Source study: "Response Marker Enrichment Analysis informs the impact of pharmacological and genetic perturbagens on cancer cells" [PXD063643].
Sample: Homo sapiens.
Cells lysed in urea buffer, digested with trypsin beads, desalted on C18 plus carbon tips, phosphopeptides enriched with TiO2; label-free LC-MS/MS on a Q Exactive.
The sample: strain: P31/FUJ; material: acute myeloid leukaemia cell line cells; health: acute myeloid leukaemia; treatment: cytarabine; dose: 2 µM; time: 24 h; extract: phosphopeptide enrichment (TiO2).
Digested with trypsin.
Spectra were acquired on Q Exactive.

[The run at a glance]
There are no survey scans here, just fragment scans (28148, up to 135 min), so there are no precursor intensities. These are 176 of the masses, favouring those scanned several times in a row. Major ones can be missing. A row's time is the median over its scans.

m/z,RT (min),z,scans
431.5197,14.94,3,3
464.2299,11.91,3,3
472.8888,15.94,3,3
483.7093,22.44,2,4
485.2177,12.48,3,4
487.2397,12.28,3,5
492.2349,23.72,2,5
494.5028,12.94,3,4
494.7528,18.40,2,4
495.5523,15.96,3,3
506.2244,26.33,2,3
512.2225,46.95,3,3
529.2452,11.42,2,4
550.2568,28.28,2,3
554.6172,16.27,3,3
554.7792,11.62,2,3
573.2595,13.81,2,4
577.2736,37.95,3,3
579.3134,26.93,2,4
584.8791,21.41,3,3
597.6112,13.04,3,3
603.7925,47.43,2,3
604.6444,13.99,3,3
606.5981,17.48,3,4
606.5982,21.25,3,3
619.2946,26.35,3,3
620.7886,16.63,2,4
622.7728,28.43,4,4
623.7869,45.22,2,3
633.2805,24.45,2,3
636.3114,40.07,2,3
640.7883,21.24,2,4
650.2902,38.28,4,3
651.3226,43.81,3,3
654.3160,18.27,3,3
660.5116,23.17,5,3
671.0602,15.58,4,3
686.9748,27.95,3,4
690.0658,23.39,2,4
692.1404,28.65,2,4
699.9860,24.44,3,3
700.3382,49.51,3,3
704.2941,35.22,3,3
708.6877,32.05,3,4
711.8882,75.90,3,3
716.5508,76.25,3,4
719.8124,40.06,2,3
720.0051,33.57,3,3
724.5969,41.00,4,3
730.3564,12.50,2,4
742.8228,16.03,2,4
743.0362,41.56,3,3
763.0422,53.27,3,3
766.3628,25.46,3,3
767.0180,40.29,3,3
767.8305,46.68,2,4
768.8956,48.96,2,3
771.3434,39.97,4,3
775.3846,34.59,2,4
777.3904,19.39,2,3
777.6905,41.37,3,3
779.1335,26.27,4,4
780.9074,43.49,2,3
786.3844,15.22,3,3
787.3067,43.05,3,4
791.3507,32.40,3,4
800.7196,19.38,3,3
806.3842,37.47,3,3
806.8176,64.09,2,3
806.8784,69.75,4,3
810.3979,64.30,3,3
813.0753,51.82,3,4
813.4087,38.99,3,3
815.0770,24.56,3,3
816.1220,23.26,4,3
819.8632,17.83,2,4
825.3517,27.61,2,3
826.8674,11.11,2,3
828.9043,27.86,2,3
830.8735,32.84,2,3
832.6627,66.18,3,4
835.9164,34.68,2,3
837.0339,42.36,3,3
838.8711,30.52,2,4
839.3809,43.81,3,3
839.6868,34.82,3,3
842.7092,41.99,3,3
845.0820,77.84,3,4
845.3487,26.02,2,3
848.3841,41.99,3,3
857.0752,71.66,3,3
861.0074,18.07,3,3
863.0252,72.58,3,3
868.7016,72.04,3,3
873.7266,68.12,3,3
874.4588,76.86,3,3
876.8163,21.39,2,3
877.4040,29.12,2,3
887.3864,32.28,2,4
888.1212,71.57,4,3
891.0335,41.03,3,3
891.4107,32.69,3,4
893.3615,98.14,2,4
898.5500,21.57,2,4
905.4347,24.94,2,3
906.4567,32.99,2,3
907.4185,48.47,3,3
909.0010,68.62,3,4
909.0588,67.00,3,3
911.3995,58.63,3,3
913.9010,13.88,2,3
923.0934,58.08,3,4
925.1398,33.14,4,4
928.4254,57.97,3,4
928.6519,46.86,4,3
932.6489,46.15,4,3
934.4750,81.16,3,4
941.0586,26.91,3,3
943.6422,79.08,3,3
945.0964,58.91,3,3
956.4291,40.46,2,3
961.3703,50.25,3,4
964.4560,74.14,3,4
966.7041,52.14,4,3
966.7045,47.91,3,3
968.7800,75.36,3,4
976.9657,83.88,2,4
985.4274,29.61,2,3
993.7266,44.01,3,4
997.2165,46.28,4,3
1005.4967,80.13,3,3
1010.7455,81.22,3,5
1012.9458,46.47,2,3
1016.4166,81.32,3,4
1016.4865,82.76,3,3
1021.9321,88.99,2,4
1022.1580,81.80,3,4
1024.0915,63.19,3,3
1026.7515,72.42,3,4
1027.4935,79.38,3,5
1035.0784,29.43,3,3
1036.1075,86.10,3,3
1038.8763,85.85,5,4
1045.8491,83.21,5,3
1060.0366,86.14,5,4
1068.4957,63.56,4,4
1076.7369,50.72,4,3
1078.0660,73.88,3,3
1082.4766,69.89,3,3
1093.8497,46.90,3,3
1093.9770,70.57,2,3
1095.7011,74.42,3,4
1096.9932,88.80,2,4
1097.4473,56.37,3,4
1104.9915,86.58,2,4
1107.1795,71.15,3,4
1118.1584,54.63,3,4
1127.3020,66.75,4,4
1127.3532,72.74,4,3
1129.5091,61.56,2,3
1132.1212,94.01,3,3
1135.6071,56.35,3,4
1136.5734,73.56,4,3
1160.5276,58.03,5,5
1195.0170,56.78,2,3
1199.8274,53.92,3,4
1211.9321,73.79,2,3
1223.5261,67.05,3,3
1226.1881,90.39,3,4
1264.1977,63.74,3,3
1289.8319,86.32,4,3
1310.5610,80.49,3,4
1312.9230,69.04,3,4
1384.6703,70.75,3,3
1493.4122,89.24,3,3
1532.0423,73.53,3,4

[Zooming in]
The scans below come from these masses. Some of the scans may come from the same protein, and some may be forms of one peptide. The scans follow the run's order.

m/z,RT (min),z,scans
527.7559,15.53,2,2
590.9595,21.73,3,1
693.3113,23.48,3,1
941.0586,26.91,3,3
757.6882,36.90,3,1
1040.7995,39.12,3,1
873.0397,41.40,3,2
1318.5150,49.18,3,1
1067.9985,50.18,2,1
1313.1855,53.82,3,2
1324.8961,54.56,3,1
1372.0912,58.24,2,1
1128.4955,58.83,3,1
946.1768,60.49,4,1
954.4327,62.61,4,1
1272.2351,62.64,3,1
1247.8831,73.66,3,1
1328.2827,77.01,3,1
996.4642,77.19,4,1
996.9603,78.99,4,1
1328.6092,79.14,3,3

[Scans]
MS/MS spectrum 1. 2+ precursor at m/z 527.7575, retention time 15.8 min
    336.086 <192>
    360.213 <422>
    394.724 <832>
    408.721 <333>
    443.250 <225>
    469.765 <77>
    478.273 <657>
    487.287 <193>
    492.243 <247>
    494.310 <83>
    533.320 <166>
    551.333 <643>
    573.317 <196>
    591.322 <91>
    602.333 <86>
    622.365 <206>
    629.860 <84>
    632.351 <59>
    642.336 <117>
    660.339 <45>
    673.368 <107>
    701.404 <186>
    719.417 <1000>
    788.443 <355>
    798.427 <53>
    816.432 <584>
Match: APS[+79.9663]PAGPLHK (prob. 99%)
From: CCAAT/enhancer-binding protein epsilon (CEBPE, Q15744)
Peak labels: {"494.310": "y4+", "551.333": "y5+", "622.365": "y6+", "719.417": "y7+", "360.213": "y7++", "492.243": "y9++", "788.443": "y8-H3PO4+", "394.724": "y8-H3PO4++", "443.250": "y9-H3PO4++", "673.368": "b8-H3PO4+", "573.317": "int. PAGPLH"}

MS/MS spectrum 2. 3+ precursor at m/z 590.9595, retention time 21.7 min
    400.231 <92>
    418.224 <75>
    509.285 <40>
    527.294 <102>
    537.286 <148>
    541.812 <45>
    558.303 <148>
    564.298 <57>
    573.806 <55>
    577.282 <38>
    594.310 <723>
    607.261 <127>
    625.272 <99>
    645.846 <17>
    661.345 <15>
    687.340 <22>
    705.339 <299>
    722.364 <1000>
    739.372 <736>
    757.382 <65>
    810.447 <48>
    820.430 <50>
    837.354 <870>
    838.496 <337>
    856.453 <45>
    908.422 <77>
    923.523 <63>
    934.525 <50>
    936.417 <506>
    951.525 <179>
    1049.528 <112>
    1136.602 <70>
Match: RLS[+79.9663]TSPDVIQGHQPR (prob. 50%); RLSTS[+79.9663]PDVIQGHQPR (prob. 35%); RLST[+79.9663]SPDVIQGHQPR (prob. 10%)
The peaks do not settle the modification site.
From: Ubiquitin-conjugating enzyme E2 J1 (UBE2J1, Q9Y385)
Peak labels for the first candidate: {"400.231": "y3+", "537.286": "y4+", "594.310": "y5+", "722.364": "y6+", "418.224": "y7++", "934.525": "y8+", "1049.528": "y9+", "573.806": "y10++", "625.272": "b5+", "837.354": "b7+", "936.417": "b8+", "577.282": "y5-NH3+", "705.339": "y6-NH3+", "527.294": "b5-H3PO4+", "607.261": "b5-H2O+", "739.372": "b7-H3PO4+", "951.525": "b9-H3PO4+", "1136.602": "b11-H3PO4+", "908.422": "a8+", "558.303": "precursor-H3PO4+++"}

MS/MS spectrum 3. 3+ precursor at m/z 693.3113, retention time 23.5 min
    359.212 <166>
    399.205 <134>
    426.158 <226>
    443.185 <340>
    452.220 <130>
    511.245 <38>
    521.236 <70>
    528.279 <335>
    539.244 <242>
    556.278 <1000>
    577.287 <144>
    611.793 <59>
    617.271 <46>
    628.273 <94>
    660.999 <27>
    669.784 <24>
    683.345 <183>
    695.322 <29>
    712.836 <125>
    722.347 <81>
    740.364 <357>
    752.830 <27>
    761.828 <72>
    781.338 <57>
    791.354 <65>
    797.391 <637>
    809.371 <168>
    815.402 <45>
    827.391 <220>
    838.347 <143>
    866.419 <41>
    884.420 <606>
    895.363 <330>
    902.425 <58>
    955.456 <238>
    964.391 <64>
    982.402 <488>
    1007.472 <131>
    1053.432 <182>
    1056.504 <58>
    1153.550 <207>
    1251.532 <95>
Match: PSSGNIPSSPTASGGGSPTS[+79.9663]PR (prob. 40%); PSSGNIPSSPTASGGGS[+79.9663]PTSPR (prob. 40%); PSSGNIPSSPTASGGGSPT[+79.9663]SPR (prob. 5%)
The peaks do not settle the modification site.
From: Bridging integrator 2 (BIN2, Q9UBW5)
Peak labels for the first candidate: {"781.338": "y7+", "838.347": "y8+", "895.363": "y9+", "982.402": "y10+", "1053.432": "y11+", "1251.532": "y13+", "669.784": "y14++", "761.828": "y16++", "443.185": "b5+", "556.278": "b6+", "740.364": "b8+", "827.391": "b9+", "683.345": "y7-H3PO4+", "797.391": "y9-H3PO4+", "399.205": "y9-H3PO4++", "884.420": "y10-H3PO4+", "964.391": "y10-H2O+", "955.456": "y11-H3PO4+", "1056.504": "y12-H3PO4+", "1153.550": "y13-H3PO4+", "577.287": "y13-H3PO4++", "617.271": "y13-H2O++", "712.836": "y16-H3PO4++", "752.830": "y16-H2O++", "426.158": "b5-NH3+", "539.244": "b6-NH3+", "722.347": "b8-H2O+", "809.371": "b9-H2O+", "1007.472": "b11-H2O+", "528.279": "a6+"}

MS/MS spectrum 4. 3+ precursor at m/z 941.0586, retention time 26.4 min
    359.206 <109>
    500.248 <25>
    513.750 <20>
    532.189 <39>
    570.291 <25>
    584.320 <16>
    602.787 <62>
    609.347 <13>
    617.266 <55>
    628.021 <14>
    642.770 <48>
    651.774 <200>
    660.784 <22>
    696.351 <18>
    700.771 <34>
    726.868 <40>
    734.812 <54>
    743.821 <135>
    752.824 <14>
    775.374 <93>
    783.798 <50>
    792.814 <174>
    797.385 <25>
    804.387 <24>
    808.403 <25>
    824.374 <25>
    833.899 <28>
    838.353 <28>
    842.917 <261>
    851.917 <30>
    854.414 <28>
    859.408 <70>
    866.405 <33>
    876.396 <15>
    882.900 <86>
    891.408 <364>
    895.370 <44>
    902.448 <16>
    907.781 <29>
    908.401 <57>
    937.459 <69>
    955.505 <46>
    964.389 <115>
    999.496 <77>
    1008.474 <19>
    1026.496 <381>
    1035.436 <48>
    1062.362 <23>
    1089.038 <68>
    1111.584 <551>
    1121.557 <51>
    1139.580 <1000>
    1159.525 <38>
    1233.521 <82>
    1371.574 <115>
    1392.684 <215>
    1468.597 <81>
Match: ATASPRPSSGNIPSS[+79.9663]PTAS[+79.9663]GGGS[+79.9663]PTSPR (prob. 55%); ATASPRPSSGNIPS[+79.9663]SPTAS[+79.9663]GGGS[+79.9663]PTSPR (prob. 25%)
The peaks do not settle the modification site.
From: Bridging integrator 2 (BIN2, Q9UBW5), if the peptide is right
Peak labels for the first candidate: {"359.206": "y3+", "838.353": "y8+", "895.370": "y9+", "1062.362": "y10+", "584.320": "b6+", "1026.496": "b11+", "513.750": "b11++", "1139.580": "b12+", "570.291": "b12++", "797.385": "y9-H3PO4+", "964.389": "y10-H3PO4+", "1035.436": "y11-H3PO4+", "1233.521": "y13-H3PO4+", "617.266": "y13-H3PO4++", "700.771": "y14-H3PO4++", "792.814": "y16-H3PO4++", "1008.474": "b11-H2O+", "1121.557": "b12-H2O+", "1392.684": "b15-H3PO4+", "1111.584": "a12+", "908.401": "precursor-H3PO4+++"}

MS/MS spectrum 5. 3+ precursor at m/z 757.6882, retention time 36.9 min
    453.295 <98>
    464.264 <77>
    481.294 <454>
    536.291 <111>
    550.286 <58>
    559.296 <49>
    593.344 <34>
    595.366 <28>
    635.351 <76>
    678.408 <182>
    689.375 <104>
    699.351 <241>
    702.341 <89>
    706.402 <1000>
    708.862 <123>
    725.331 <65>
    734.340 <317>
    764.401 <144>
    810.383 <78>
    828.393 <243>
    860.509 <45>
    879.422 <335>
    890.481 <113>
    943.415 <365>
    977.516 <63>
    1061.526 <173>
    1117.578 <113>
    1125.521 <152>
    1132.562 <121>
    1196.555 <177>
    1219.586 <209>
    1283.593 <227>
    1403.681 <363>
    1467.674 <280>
Match: QRPVPQPSSAS[+79.9663]LDEYTLM[+15.9949]R (prob. 90%); QRPVPQPSS[+79.9663]ASLDEYTLM[+15.9949]R (prob. 10%)
The peaks do not settle the modification site.
From: Insulin receptor substrate 2 (IRS2, Q9Y4H2)
Peak labels for the first candidate: {"536.291": "y4+", "699.351": "y5+", "828.393": "y6+", "943.415": "y7+", "481.294": "b4+", "706.402": "b6+", "890.481": "b8+", "977.516": "b9+", "635.351": "y5-CH4SO+", "810.383": "y6-H2O+", "879.422": "y7-CH4SO+", "1125.521": "y9-H3PO4+", "1196.555": "y10-H3PO4+", "1283.593": "y11-H3PO4+", "1467.674": "y13-H3PO4+", "734.340": "y13-H3PO4++", "464.264": "b4-NH3+", "689.375": "b6-NH3+", "1117.578": "b11-H3PO4+", "559.296": "b11-H3PO4++", "453.295": "a4+", "678.408": "a6+"}

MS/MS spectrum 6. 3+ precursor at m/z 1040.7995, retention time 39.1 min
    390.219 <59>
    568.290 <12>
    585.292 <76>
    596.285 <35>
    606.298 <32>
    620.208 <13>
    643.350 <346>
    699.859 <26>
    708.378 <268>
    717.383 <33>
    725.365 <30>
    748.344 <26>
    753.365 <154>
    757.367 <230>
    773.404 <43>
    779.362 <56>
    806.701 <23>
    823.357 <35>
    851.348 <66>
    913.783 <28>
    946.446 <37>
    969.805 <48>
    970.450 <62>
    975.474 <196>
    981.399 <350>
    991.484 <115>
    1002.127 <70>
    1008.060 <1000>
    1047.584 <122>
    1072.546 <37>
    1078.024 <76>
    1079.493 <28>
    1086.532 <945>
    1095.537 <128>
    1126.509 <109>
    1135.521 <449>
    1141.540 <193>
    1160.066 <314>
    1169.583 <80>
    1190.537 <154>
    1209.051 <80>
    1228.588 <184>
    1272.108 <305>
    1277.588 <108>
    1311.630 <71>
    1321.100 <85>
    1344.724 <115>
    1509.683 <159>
Match: ANT[+79.9663]LSHFPIEC[+57.0215]QEPPQPARGS[+79.9663]PGVSQR (prob. 85%)
From: TBC1 domain family member 1 (TBC1D1, Q86TI0)
Peak labels: {"643.350": "y6+", "596.285": "y11++", "757.367": "y14++", "1135.521": "y20++", "1209.051": "y21++", "1277.588": "y22++", "1321.100": "y23++", "851.348": "b7+", "1190.537": "b10+", "708.378": "y14-H3PO4++", "1086.532": "y20-H3PO4++", "1126.509": "y20-H2O++", "1160.066": "y21-H3PO4++", "1228.588": "y22-H3PO4++", "1272.108": "y23-H3PO4++", "606.298": "b6-H3PO4+", "753.365": "b7-H3PO4+", "1509.683": "b13-H3PO4+"}

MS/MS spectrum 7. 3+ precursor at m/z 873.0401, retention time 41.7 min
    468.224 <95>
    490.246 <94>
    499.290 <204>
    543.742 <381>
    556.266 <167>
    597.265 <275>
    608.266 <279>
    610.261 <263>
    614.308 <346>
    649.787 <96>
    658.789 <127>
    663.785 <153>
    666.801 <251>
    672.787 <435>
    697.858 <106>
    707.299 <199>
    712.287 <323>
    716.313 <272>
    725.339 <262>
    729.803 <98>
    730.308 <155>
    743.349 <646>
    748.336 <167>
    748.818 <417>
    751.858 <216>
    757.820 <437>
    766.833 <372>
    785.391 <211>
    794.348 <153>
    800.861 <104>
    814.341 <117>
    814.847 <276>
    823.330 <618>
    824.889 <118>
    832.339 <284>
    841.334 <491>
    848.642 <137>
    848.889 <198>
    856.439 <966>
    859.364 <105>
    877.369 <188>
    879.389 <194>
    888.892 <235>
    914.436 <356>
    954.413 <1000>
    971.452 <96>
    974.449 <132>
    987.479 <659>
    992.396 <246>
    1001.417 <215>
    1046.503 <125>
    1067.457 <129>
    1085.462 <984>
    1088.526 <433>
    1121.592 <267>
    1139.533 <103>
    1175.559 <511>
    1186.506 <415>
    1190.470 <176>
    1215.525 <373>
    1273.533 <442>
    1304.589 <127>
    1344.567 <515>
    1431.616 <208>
Match: SKDHFGLEGDEESTMLEDSVS[+79.9663]PK (prob. 90%); SKDHFGLEGDEESTMLEDS[+79.9663]VSPK (prob. 10%)
The peaks do not settle the modification site.
From: Talin-1 (TLN1, Q9Y490)
Peak labels for the first candidate: {"597.265": "y5+", "712.287": "y6+", "841.334": "y7+", "954.413": "y8+", "1085.462": "y9+", "1186.506": "y10+", "1273.533": "y11+", "468.224": "b4+", "785.391": "b7+", "914.436": "b8+", "971.452": "b9+", "543.742": "b10++", "1215.525": "b11+", "608.266": "b11++", "1344.567": "b12+", "672.787": "b12++", "1431.616": "b13+", "716.313": "b13++", "766.833": "b14++", "832.339": "b15++", "888.892": "b16++", "499.290": "y5-H3PO4+", "614.308": "y6-H3PO4+", "743.349": "y7-H3PO4+", "823.330": "y7-H2O+", "856.439": "y8-H3PO4+", "987.479": "y9-H3PO4+", "1067.457": "y9-H2O+", "1088.526": "y10-H3PO4+", "1175.559": "y11-H3PO4+", "1304.589": "y12-H3PO4+", "663.785": "b12-H2O++", "707.299": "b13-H2O++", "757.820": "b14-H2O++"}

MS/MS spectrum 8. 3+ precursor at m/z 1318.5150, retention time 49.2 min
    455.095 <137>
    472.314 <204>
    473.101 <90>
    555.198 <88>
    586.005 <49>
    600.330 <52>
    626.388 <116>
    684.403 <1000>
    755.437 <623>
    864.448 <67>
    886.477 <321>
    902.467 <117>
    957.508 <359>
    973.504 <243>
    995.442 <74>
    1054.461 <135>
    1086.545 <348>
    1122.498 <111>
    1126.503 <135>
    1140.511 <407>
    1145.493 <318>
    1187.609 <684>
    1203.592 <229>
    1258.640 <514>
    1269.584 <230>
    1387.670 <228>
Match: IDEPST[+79.9663]PYHSM[+15.9949]M[+15.9949]GDDEDAC[+57.0215]SDTEATEAMAPDILAR (prob. 25%); IDEPS[+79.9663]TPYHSM[+15.9949]M[+15.9949]GDDEDAC[+57.0215]SDTEATEAMAPDILAR (prob. 10%); IDEPSTPYHSM[+15.9949]M[+15.9949]GDDEDAC[+57.0215]S[+79.9663]DTEATEAMAPDILAR (prob. 10%); IDEPSTPYHS[+79.9663]M[+15.9949]M[+15.9949]GDDEDAC[+57.0215]SDTEATEAMAPDILAR (prob. 10%)
The peaks do not settle the modification site.
From: Protein phosphatase inhibitor 2 (PPP1R2, P41236), if the peptide is right
Peak labels for the first candidate: {"472.314": "y4+", "684.403": "y6+", "755.437": "y7+", "886.477": "y8+", "957.508": "y9+", "1086.545": "y10+", "1187.609": "y11+", "1258.640": "y12+", "1387.670": "y13+"}

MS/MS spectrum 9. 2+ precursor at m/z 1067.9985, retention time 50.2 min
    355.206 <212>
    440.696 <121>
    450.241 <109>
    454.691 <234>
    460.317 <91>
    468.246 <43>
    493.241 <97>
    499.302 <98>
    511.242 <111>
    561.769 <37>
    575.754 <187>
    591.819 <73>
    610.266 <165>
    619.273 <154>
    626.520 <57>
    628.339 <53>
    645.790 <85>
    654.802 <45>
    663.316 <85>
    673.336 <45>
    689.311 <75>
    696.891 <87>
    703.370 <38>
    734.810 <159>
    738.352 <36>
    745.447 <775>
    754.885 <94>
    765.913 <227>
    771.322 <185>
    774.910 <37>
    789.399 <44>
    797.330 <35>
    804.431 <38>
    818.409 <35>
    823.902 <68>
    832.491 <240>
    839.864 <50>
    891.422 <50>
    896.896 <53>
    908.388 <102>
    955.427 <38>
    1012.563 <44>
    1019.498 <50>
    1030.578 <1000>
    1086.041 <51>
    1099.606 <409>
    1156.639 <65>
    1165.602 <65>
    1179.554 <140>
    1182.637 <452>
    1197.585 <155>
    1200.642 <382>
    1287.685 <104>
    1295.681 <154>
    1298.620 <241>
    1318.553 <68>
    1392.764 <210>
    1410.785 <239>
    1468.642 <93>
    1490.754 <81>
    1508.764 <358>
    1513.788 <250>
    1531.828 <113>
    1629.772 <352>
Match: TATVSS[+79.9663]PLTS[+79.9663]PTSPSTLSLK (prob. 65%); TAT[+79.9663]VSSPLTS[+79.9663]PTSPSTLSLK (prob. 10%); TATVS[+79.9663]SPLTS[+79.9663]PTSPSTLSLK (prob. 5%)
The peaks do not settle the modification site.
From: Bridging integrator 2 (BIN2, Q9UBW5)
Peak labels for the first candidate: {"460.317": "y4+", "745.447": "y7+", "832.491": "y8+", "1030.578": "y10+", "1197.585": "y11+", "1298.620": "y12+", "1508.764": "y14+", "754.885": "y14++", "1012.563": "y10-H2O+", "1099.606": "y11-H3PO4+", "1179.554": "y11-H2O+", "1200.642": "y12-H3PO4+", "1410.785": "y14-H3PO4+", "1490.754": "y14-H2O+", "789.399": "y15-H3PO4++"}

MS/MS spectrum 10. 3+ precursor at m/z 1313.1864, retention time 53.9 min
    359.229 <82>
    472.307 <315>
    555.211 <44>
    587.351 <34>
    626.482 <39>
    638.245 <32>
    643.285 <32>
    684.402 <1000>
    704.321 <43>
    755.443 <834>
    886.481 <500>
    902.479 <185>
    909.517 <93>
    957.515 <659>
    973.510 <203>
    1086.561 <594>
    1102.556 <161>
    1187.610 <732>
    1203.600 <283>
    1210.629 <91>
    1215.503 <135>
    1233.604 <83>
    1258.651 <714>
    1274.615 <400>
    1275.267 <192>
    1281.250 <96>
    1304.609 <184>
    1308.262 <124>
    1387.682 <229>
Match: IDEPST[+79.9663]PYHSM[+15.9949]MGDDEDAC[+57.0215]SDTEATEAMAPDILAR (prob. 30%); IDEPSTPYHSM[+15.9949]MGDDEDAC[+57.0215]S[+79.9663]DTEATEAMAPDILAR (prob. 15%); IDEPS[+79.9663]TPYHSM[+15.9949]MGDDEDAC[+57.0215]SDTEATEAMAPDILAR (prob. 15%); IDEPSTPYHS[+79.9663]M[+15.9949]MGDDEDAC[+57.0215]SDTEATEAMAPDILAR (prob. 10%)
The peaks do not settle the modification site.
From: Protein phosphatase inhibitor 2 (PPP1R2, P41236), if the peptide is right
Peak labels for the first candidate: {"587.351": "y5+", "684.402": "y6+", "755.443": "y7+", "886.481": "y8+", "957.515": "y9+", "1086.561": "y10+", "1187.610": "y11+", "1258.651": "y12+", "1387.682": "y13+"}

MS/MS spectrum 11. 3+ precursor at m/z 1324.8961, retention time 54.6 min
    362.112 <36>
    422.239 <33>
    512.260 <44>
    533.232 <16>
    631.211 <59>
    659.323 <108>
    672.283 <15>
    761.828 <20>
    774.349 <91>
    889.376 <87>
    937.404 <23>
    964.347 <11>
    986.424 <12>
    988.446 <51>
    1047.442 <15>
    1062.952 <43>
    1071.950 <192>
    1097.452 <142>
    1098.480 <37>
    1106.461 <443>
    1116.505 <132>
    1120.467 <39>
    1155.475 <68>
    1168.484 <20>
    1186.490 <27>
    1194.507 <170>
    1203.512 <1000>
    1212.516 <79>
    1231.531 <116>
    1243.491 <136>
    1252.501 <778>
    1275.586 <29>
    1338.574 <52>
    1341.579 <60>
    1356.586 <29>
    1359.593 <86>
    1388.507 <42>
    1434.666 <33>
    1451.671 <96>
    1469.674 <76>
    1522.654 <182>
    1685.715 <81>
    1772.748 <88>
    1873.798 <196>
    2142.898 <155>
Match: AGPTLTDENGDDLGLPPS[+79.9663]PGDTSYYQDQVDDFHEAR (prob. 90%)
From: Something about silencing protein 10 (UTP3, Q9NQZ2)
Peak labels: {"512.260": "y4+", "659.323": "y5+", "774.349": "y6+", "889.376": "y7+", "988.446": "y8+", "1116.505": "y9+", "1231.531": "y10+", "1359.593": "y11+", "1522.654": "y12+", "761.828": "y12++", "1685.715": "y13+", "1772.748": "y14+", "1873.798": "y15+", "937.404": "y15++", "2142.898": "y18+", "1071.950": "y18++", "1252.501": "y21++", "1186.490": "b12+", "1356.586": "b14+", "1469.674": "b15+", "1341.579": "y11-H2O+", "1062.952": "y18-H2O++", "1106.461": "y19-H3PO4++", "1203.512": "y21-H3PO4++", "1243.491": "y21-H2O++", "422.239": "b5-H2O+", "1168.484": "b12-H2O+", "1338.574": "b14-H2O+", "1451.671": "b15-H2O+", "362.112": "int. PPS[+79.9663]", "631.211": "int. PPS[+79.9663]PGD"}

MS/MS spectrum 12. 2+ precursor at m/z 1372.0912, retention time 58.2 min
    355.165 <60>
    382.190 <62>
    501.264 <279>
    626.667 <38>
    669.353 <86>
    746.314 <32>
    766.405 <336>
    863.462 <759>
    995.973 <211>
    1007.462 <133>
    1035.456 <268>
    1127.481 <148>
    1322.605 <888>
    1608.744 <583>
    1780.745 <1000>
Match: FDIYDPFHPTDEAYS[+79.9663]PPPAPEQK isolated at M+2 (prob. 55%)
From: Splicing factor, arginine/serine-rich 19 (SCAF1, Q9H7N4), if the peptide is right
Peak labels: {"501.264": "y4+", "669.353": "y6+", "766.405": "y7+", "863.462": "y8+", "1035.456": "b8+", "1608.744": "y15-H3PO4+", "1780.745": "b15-H3PO4+", "1007.462": "a8+"}

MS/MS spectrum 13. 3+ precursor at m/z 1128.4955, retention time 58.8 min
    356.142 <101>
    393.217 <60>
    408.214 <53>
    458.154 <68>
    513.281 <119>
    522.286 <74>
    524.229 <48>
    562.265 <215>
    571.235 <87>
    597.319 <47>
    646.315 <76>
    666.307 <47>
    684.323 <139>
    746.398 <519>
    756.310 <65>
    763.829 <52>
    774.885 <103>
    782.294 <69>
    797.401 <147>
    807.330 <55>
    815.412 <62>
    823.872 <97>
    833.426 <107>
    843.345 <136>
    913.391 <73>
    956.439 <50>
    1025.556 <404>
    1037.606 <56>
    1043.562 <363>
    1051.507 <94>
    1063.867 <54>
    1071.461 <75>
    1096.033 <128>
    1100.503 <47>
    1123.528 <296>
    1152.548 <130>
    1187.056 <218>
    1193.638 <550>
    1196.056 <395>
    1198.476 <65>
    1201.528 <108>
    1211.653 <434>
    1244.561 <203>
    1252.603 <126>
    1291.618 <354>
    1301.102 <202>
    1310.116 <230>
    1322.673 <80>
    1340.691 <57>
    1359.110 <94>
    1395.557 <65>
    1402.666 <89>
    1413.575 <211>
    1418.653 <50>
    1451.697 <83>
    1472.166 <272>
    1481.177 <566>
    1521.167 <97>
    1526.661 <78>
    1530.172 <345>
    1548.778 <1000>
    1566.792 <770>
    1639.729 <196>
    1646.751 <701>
Match: LLGS[+79.9663]SEDLSSDSESHLPEEPAPLS[+79.9663]PQQAFR (prob. 55%); LLGSS[+79.9663]EDLSSDSESHLPEEPAPLS[+79.9663]PQQAFR (prob. 30%)
The peaks do not settle the modification site.
From: TBC1 domain family member 1 (TBC1D1, Q86TI0)
Peak labels for the first candidate: {"393.217": "y3+", "746.398": "y6+", "913.391": "y7+", "1123.528": "y9+", "562.265": "y9++", "1291.618": "y11+", "646.315": "y11++", "1646.751": "y14+", "823.872": "y14++", "1100.503": "y19++", "1201.528": "y21++", "1359.110": "y24++", "782.294": "b7+", "815.412": "y7-H3PO4+", "408.214": "y7-H3PO4++", "1025.556": "y9-H3PO4+", "513.281": "y9-H3PO4++", "1193.638": "y11-H3PO4+", "597.319": "y11-H3PO4++", "1322.673": "y12-H3PO4+", "1402.666": "y12-H2O+", "1548.778": "y14-H3PO4+", "774.885": "y14-H3PO4++", "1051.507": "y19-H3PO4++", "1152.548": "y21-H3PO4++", "1196.056": "y22-H3PO4++", "1252.603": "y23-H3PO4++", "1310.116": "y24-H3PO4++", "1530.172": "y28-H3PO4++", "684.323": "b7-H3PO4+", "797.401": "b8-H3PO4+", "1526.661": "b15-H3PO4+", "763.829": "b15-H3PO4++", "1639.729": "b16-H3PO4+", "1187.056": "b23-H3PO4++", "356.142": "int. PEE", "524.229": "int. PEEPA"}

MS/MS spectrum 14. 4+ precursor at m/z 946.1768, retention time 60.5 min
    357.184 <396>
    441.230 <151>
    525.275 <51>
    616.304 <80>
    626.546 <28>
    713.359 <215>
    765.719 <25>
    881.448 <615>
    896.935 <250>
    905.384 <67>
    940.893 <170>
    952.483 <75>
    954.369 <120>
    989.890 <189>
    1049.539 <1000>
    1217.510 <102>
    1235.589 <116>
Match: APEGDDFLS[+79.9663]LHAESDGEGALQVDLGEPAPAPPAADSR (prob. 45%); APEGDDFLSLHAES[+79.9663]DGEGALQVDLGEPAPAPPAADSR (prob. 45%)
The peaks do not settle the modification site.
From: Splicing factor, arginine/serine-rich 19 (SCAF1, Q9H7N4)
Peak labels for the first candidate: {"616.304": "y6+", "713.359": "y7+", "357.184": "y7++", "881.448": "y9+", "441.230": "y9++", "952.483": "y10+", "1049.539": "y11+", "525.275": "y11++", "1235.589": "y13+", "954.369": "b18++", "989.890": "b19++", "1217.510": "b23++", "905.384": "b18-H3PO4++", "940.893": "b19-H3PO4++"}

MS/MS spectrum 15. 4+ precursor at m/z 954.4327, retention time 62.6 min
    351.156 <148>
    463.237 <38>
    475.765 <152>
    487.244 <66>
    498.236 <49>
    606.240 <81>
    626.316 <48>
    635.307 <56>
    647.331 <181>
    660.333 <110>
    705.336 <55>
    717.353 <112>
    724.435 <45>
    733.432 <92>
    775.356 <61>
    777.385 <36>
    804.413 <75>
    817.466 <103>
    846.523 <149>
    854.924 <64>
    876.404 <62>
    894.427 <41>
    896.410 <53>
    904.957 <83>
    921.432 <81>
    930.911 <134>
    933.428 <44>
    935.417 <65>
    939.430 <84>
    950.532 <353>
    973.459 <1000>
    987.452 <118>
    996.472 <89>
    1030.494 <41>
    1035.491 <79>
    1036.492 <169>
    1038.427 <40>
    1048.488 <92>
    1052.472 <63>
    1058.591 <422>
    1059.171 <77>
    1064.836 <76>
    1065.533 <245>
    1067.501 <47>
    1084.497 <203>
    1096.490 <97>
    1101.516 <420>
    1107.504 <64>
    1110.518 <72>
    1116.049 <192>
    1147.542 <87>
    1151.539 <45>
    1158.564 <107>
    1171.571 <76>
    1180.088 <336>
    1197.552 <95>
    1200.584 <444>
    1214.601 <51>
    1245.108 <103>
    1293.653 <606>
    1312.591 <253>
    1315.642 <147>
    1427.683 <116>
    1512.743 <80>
Match: SSGFFS[+79.9663]SFEESDIENHLISGHNIVQPTDIEENR (prob. 25%); S[+79.9663]SGFFSSFEESDIENHLISGHNIVQPTDIEENR (prob. 25%); SSGFFSS[+79.9663]FEESDIENHLISGHNIVQPTDIEENR (prob. 20%); SS[+79.9663]GFFSSFEESDIENHLISGHNIVQPTDIEENR (prob. 20%)
The peaks do not settle the modification site.
From: TBC1 domain family member 1 (TBC1D1, Q86TI0)
Peak labels for the first candidate: {"660.333": "y5+", "775.356": "y6+", "876.404": "y7+", "973.459": "y8+", "1101.516": "y9+", "1200.584": "y10+", "854.924": "y15++", "1214.601": "y21++", "1315.642": "y23++", "1084.497": "y9-NH3+"}

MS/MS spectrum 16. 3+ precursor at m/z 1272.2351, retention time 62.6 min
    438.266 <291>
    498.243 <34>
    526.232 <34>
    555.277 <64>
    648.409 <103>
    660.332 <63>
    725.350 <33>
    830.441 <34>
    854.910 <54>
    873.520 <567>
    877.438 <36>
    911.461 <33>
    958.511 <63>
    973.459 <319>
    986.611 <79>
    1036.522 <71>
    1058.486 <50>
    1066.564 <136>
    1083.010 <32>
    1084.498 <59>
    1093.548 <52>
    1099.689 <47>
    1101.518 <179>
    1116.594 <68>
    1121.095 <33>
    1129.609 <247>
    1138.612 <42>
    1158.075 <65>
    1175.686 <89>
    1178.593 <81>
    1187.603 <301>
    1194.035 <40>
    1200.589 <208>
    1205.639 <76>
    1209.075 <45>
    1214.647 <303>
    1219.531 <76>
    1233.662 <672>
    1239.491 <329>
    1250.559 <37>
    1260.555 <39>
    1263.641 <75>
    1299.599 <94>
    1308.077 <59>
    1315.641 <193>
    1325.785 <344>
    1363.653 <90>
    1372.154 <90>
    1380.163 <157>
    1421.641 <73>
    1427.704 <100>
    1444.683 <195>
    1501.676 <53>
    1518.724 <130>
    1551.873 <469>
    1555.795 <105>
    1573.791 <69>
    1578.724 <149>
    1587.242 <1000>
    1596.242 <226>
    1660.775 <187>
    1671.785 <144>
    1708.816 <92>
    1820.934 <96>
Match: SSGFFS[+79.9663]SFEESDIENHLISGHNIVQPTDIEENR (prob. 55%); SSGFFSS[+79.9663]FEESDIENHLISGHNIVQPTDIEENR (prob. 30%)
The peaks do not settle the modification site.
From: TBC1 domain family member 1 (TBC1D1, Q86TI0)
Peak labels for the first candidate: {"660.332": "y5+", "973.459": "y8+", "1101.518": "y9+", "1200.589": "y10+", "1427.704": "y12+", "1708.816": "y15+", "854.910": "y15++", "911.461": "y16++", "1036.522": "y18++", "1093.548": "y19++", "1158.075": "y20++", "1315.641": "y23++", "1380.163": "y24++", "1444.683": "y25++", "526.232": "b5+", "1308.077": "b23++", "1421.641": "b25++", "1084.498": "y9-NH3+", "1596.242": "y28-H3PO4++"}

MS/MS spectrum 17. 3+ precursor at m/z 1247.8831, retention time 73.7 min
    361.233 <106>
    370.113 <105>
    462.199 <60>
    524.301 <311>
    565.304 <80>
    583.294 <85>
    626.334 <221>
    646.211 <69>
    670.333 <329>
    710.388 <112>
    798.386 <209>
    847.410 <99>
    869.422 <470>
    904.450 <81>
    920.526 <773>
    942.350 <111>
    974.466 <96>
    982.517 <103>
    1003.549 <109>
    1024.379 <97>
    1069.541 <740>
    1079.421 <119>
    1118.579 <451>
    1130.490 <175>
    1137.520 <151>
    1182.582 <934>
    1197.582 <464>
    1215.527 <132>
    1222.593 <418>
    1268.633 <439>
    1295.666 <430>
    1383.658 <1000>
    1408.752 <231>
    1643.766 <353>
Match: EEEEEEEDDDEEEKAPVTLLDAQSLAQSFFNR (prob. 90%)
From: Protein phosphatase 1F (PPM1F, P49593)
Peak labels: {"583.294": "y4+", "670.333": "y5+", "798.386": "y6+", "869.422": "y7+", "982.517": "y8+", "1069.541": "y9+", "1197.582": "y10+", "1268.633": "y11+", "1383.658": "y12+", "646.211": "b5+"}

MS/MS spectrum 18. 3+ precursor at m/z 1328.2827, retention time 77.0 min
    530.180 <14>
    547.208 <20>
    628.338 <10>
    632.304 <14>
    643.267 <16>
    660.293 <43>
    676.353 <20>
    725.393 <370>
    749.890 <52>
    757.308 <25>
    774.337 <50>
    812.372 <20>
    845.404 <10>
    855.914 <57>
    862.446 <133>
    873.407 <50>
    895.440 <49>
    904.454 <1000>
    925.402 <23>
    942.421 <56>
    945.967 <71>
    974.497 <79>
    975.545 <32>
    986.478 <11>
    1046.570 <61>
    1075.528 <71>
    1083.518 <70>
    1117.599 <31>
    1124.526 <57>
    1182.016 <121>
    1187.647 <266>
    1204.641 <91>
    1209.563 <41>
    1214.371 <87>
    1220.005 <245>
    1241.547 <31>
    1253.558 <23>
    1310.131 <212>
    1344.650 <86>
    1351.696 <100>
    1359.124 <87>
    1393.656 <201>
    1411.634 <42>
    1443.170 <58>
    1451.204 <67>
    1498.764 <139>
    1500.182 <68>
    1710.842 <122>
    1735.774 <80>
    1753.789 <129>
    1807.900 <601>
Match: LLPNGDYLNVS[+79.9663]PSDAVTTGT[+79.9663]PPDFFSAALHPGGEPLR (prob. 75%); LLPNGDYLNVS[+79.9663]PSDAVTT[+79.9663]GTPPDFFSAALHPGGEPLR (prob. 10%); LLPNGDYLNVS[+79.9663]PSDAVT[+79.9663]TGTPPDFFSAALHPGGEPLR (prob. 10%)
The peaks do not settle the modification site.
From: Insulin receptor substrate 2 (IRS2, Q9Y4H2)
Peak labels for the first candidate: {"628.338": "y6+", "725.393": "y7+", "862.446": "y8+", "975.545": "y9+", "1046.570": "y10+", "1117.599": "y11+", "1204.641": "y12+", "1351.696": "y13+", "676.353": "y13++", "1498.764": "y14+", "749.890": "y14++", "1710.842": "y16+", "855.914": "y16++", "1807.900": "y17+", "904.454": "y17++", "1124.526": "y21++", "1209.563": "y23++", "1359.124": "y26++", "1735.774": "b16+", "845.404": "y8-NH3+", "895.440": "y17-H2O++", "945.967": "y18-H3PO4++", "974.497": "y19-H3PO4++", "1075.528": "y21-H3PO4++", "1310.131": "y26-H3PO4++", "1393.656": "y27-H3PO4++", "1443.170": "y28-H3PO4++", "1500.182": "y29-H3PO4++", "547.208": "int. PNGDY", "660.293": "int. PNGDYL"}

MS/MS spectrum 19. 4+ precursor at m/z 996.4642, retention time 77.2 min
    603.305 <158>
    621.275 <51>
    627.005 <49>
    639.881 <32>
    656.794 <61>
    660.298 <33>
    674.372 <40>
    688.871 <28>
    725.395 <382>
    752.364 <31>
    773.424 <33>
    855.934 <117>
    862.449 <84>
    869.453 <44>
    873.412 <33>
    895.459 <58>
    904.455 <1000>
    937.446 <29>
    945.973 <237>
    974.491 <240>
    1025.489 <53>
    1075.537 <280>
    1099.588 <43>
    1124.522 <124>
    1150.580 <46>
Match: LLPNGDYLNVS[+79.9663]PSDAVTTGT[+79.9663]PPDFFSAALHPGGEPLR (prob. 35%); LLPNGDYLNVSPS[+79.9663]DAVTTGT[+79.9663]PPDFFSAALHPGGEPLR (prob. 10%); LLPNGDY[+79.9663]LNVSPSDAVTTGT[+79.9663]PPDFFSAALHPGGEPLR (prob. 5%)
The peaks do not settle the modification site.
From: Insulin receptor substrate 2 (IRS2, Q9Y4H2), if the peptide is right
Peak labels for the first candidate: {"725.395": "y7+", "862.449": "y8+", "855.934": "y16++", "904.455": "y17++", "603.305": "y17+++", "1124.522": "y21++", "1099.588": "b10+", "895.459": "y17-H2O++", "945.973": "y18-H3PO4++", "974.491": "y19-H3PO4++", "1075.537": "y21-H3PO4++", "869.453": "b8-NH3+", "660.298": "int. PNGDYL"}

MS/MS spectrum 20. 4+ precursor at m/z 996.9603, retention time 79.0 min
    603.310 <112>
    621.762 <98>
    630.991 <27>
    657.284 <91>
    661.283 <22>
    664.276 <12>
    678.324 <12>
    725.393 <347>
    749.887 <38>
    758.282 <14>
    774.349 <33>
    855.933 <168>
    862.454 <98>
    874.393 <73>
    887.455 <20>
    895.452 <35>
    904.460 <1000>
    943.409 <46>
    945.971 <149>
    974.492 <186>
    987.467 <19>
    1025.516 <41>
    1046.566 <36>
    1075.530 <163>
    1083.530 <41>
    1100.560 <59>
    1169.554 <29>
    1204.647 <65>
Match: LLPNGDYLNVS[+79.9663]PSDAVTTGT[+79.9663]PPDFFSAALHPGGEPLR isolated at M+2 (prob. 40%); LLPNGDY[+79.9663]LNVSPSDAVTTGT[+79.9663]PPDFFSAALHPGGEPLR isolated at M+2 (prob. 10%); LLPNGDYLNVSPS[+79.9663]DAVTTGT[+79.9663]PPDFFSAALHPGGEPLR isolated at M+2 (prob. 10%); LLPN[+0.9840]GDY[+79.9663]LNVS[+79.9663]PSDAVTTGTPPDFFSAALHPGGEPLR isolated at M+1 (prob. 5%)
From: Insulin receptor substrate 2 (IRS2, Q9Y4H2), if the peptide is right
Peak labels for the first candidate: {"725.393": "y7+", "862.454": "y8+", "1046.566": "y10+", "1204.647": "y12+", "749.887": "y14++", "855.933": "y16++", "904.460": "y17++", "603.310": "y17+++", "895.452": "y17-H2O++", "945.971": "y18-H3PO4++", "974.492": "y19-H3PO4++", "1075.530": "y21-H3PO4++"}

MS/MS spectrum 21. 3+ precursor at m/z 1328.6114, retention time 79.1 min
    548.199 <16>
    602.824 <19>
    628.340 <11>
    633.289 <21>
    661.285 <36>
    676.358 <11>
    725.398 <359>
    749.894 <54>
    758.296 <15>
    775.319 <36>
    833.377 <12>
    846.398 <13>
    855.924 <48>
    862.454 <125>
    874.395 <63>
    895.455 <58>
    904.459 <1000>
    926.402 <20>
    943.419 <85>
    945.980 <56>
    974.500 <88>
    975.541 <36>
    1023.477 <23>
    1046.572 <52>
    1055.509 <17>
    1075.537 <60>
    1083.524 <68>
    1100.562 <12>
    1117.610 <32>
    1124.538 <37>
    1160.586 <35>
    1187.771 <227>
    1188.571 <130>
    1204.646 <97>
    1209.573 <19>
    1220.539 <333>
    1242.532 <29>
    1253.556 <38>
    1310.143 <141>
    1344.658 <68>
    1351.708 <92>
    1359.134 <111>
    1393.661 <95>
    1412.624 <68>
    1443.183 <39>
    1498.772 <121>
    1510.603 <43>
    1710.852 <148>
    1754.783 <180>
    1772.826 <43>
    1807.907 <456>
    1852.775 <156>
Match: LLPNGDYLNVS[+79.9663]PSDAVTTGT[+79.9663]PPDFFSAALHPGGEPLR isolated at M+1 (prob. 55%); LLPN[+0.9840]GDY[+79.9663]LNVSPSDAVTTGT[+79.9663]PPDFFSAALHPGGEPLR (prob. 25%); LLPNGDY[+79.9663]LNVSPSDAVTTGT[+79.9663]PPDFFSAALHPGGEPLR isolated at M+1 (prob. 10%); LLPNGDY[+79.9663]LN[+0.9840]VSPSDAVTTGT[+79.9663]PPDFFSAALHPGGEPLR (prob. 5%)
From: Insulin receptor substrate 2 (IRS2, Q9Y4H2)
Peak labels for the first candidate: {"628.340": "y6+", "725.398": "y7+", "862.454": "y8+", "975.541": "y9+", "1046.572": "y10+", "1117.610": "y11+", "1204.646": "y12+", "602.824": "y12++", "1351.708": "y13+", "676.358": "y13++", "1498.772": "y14+", "749.894": "y14++", "1710.852": "y16+", "855.924": "y16++", "1807.907": "y17+", "904.459": "y17++", "1023.477": "y19++", "1209.573": "y23++", "1359.134": "y26++", "1220.539": "y34+++", "895.455": "y17-H2O++", "945.980": "y18-H3PO4++", "1075.537": "y21-H3PO4++", "1160.586": "y23-H3PO4++", "1310.143": "y26-H3PO4++", "1443.183": "y28-H3PO4++"}

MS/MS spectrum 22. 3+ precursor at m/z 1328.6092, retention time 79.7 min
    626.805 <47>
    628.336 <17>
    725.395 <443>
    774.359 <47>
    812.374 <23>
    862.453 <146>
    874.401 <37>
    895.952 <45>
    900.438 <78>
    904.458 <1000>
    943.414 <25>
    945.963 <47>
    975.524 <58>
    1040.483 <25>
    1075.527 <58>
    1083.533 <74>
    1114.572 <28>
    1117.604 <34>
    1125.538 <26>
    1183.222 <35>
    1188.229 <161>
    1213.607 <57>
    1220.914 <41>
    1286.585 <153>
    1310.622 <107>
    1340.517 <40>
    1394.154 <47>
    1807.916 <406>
Match: LLPNGDYLNVS[+79.9663]PSDAVTTGT[+79.9663]PPDFFSAALHPGGEPLR isolated at M+1 (prob. 20%); LLPNGDYLNVS[+79.9663]PSDAVTT[+79.9663]GTPPDFFSAALHPGGEPLR isolated at M+1 (prob. 15%); LLPNGDYLNVS[+79.9663]PSDAVT[+79.9663]TGTPPDFFSAALHPGGEPLR isolated at M+1 (prob. 15%); LLPNGDYLNVS[+79.9663]PS[+79.9663]DAVTTGTPPDFFSAALHPGGEPLR isolated at M+1 (prob. 10%)
The peaks do not settle the modification site.
From: Insulin receptor substrate 2 (IRS2, Q9Y4H2), if the peptide is right
Peak labels for the first candidate: {"628.336": "y6+", "725.395": "y7+", "862.453": "y8+", "975.524": "y9+", "1117.604": "y11+", "1807.916": "y17+", "904.458": "y17++", "1310.622": "y25++", "895.952": "y17-NH3++", "945.963": "y18-H3PO4++", "1075.527": "y21-H3PO4++"}

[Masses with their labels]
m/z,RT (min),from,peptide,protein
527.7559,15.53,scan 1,APS[+79.9663]PAGPLHK,CEBPE
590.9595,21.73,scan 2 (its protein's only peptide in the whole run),RLS[+79.9663]TSPDVIQGHQPR (site uncertain),UBE2J1 (rests on one peptide)
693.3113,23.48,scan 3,PSSGNIPSSPTASGGGSPTS[+79.9663]PR (site uncertain),BIN2
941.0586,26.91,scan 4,ATASPRPSSGNIPSS[+79.9663]PTAS[+79.9663]GGGS[+79.9663]PTSPR (uncertain),"BIN2, if the peptide is right"
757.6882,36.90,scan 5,QRPVPQPSSAS[+79.9663]LDEYTLM[+15.9949]R (site uncertain),IRS2
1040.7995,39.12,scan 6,ANT[+79.9663]LSHFPIEC[+57.0215]QEPPQPARGS[+79.9663]PGVSQR,TBC1D1
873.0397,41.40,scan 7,SKDHFGLEGDEESTMLEDSVS[+79.9663]PK (site uncertain),TLN1
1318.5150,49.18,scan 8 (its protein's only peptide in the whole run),IDEPST[+79.9663]PYHSM[+15.9949]M[+15.9949]GDDEDAC[+57.0215]SDTEATEAMAPDILAR (only a guess),"PPP1R2, if the peptide is right (rests on one peptide)"
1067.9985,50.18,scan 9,TATVSS[+79.9663]PLTS[+79.9663]PTSPSTLSLK (site uncertain),BIN2
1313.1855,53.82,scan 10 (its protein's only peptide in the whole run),IDEPST[+79.9663]PYHSM[+15.9949]MGDDEDAC[+57.0215]SDTEATEAMAPDILAR (only a guess),"PPP1R2, if the peptide is right (rests on one peptide)"
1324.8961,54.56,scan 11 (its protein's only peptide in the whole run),AGPTLTDENGDDLGLPPS[+79.9663]PGDTSYYQDQVDDFHEAR,UTP3 (rests on one peptide)
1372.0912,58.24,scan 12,FDIYDPFHPTDEAYS[+79.9663]PPPAPEQK isolated at M+2 (uncertain),"SCAF1, if the peptide is right"
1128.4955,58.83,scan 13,LLGS[+79.9663]SEDLSSDSESHLPEEPAPLS[+79.9663]PQQAFR (site uncertain),TBC1D1
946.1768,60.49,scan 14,APEGDDFLS[+79.9663]LHAESDGEGALQVDLGEPAPAPPAADSR (site uncertain),SCAF1
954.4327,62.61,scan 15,SSGFFS[+79.9663]SFEESDIENHLISGHNIVQPTDIEENR (site uncertain),TBC1D1
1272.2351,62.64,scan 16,SSGFFS[+79.9663]SFEESDIENHLISGHNIVQPTDIEENR (site uncertain),TBC1D1
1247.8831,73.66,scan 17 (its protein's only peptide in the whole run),EEEEEEEDDDEEEKAPVTLLDAQSLAQSFFNR,PPM1F (rests on one peptide)
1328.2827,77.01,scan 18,LLPNGDYLNVS[+79.9663]PSDAVTTGT[+79.9663]PPDFFSAALHPGGEPLR (site uncertain),IRS2
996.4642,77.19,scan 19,LLPNGDYLNVS[+79.9663]PSDAVTTGT[+79.9663]PPDFFSAALHPGGEPLR (only a guess),"IRS2, if the peptide is right"
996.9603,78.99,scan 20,LLPNGDYLNVS[+79.9663]PSDAVTTGT[+79.9663]PPDFFSAALHPGGEPLR isolated at M+2 (only a guess),"IRS2, if the peptide is right"
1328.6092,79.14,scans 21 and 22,LLPNGDYLNVS[+79.9663]PSDAVTTGT[+79.9663]PPDFFSAALHPGGEPLR isolated at M+1 (modification uncertain),IRS2

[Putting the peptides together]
- Scans 3 and 9: 2 peptides of Bridging integrator 2 (BIN2, Q9UBW5). These scans cover residues 268-287 and 428-449 of its 565 residues. Scan 4 may belong here too.
- Scans 5, 18 and 21: 2 peptides of Insulin receptor substrate 2 (IRS2, Q9Y4H2). These scans cover residues 584-602 and 760-796 of its 1338 residues. Scans 19, 20 and 22 may belong here too.
- Scans 6, 13, 15 and 16: 3 peptides of TBC1 domain family member 1 (TBC1D1, Q86TI0). These scans cover residues 257-289, 562-591 and 594-620 of its 1168 residues.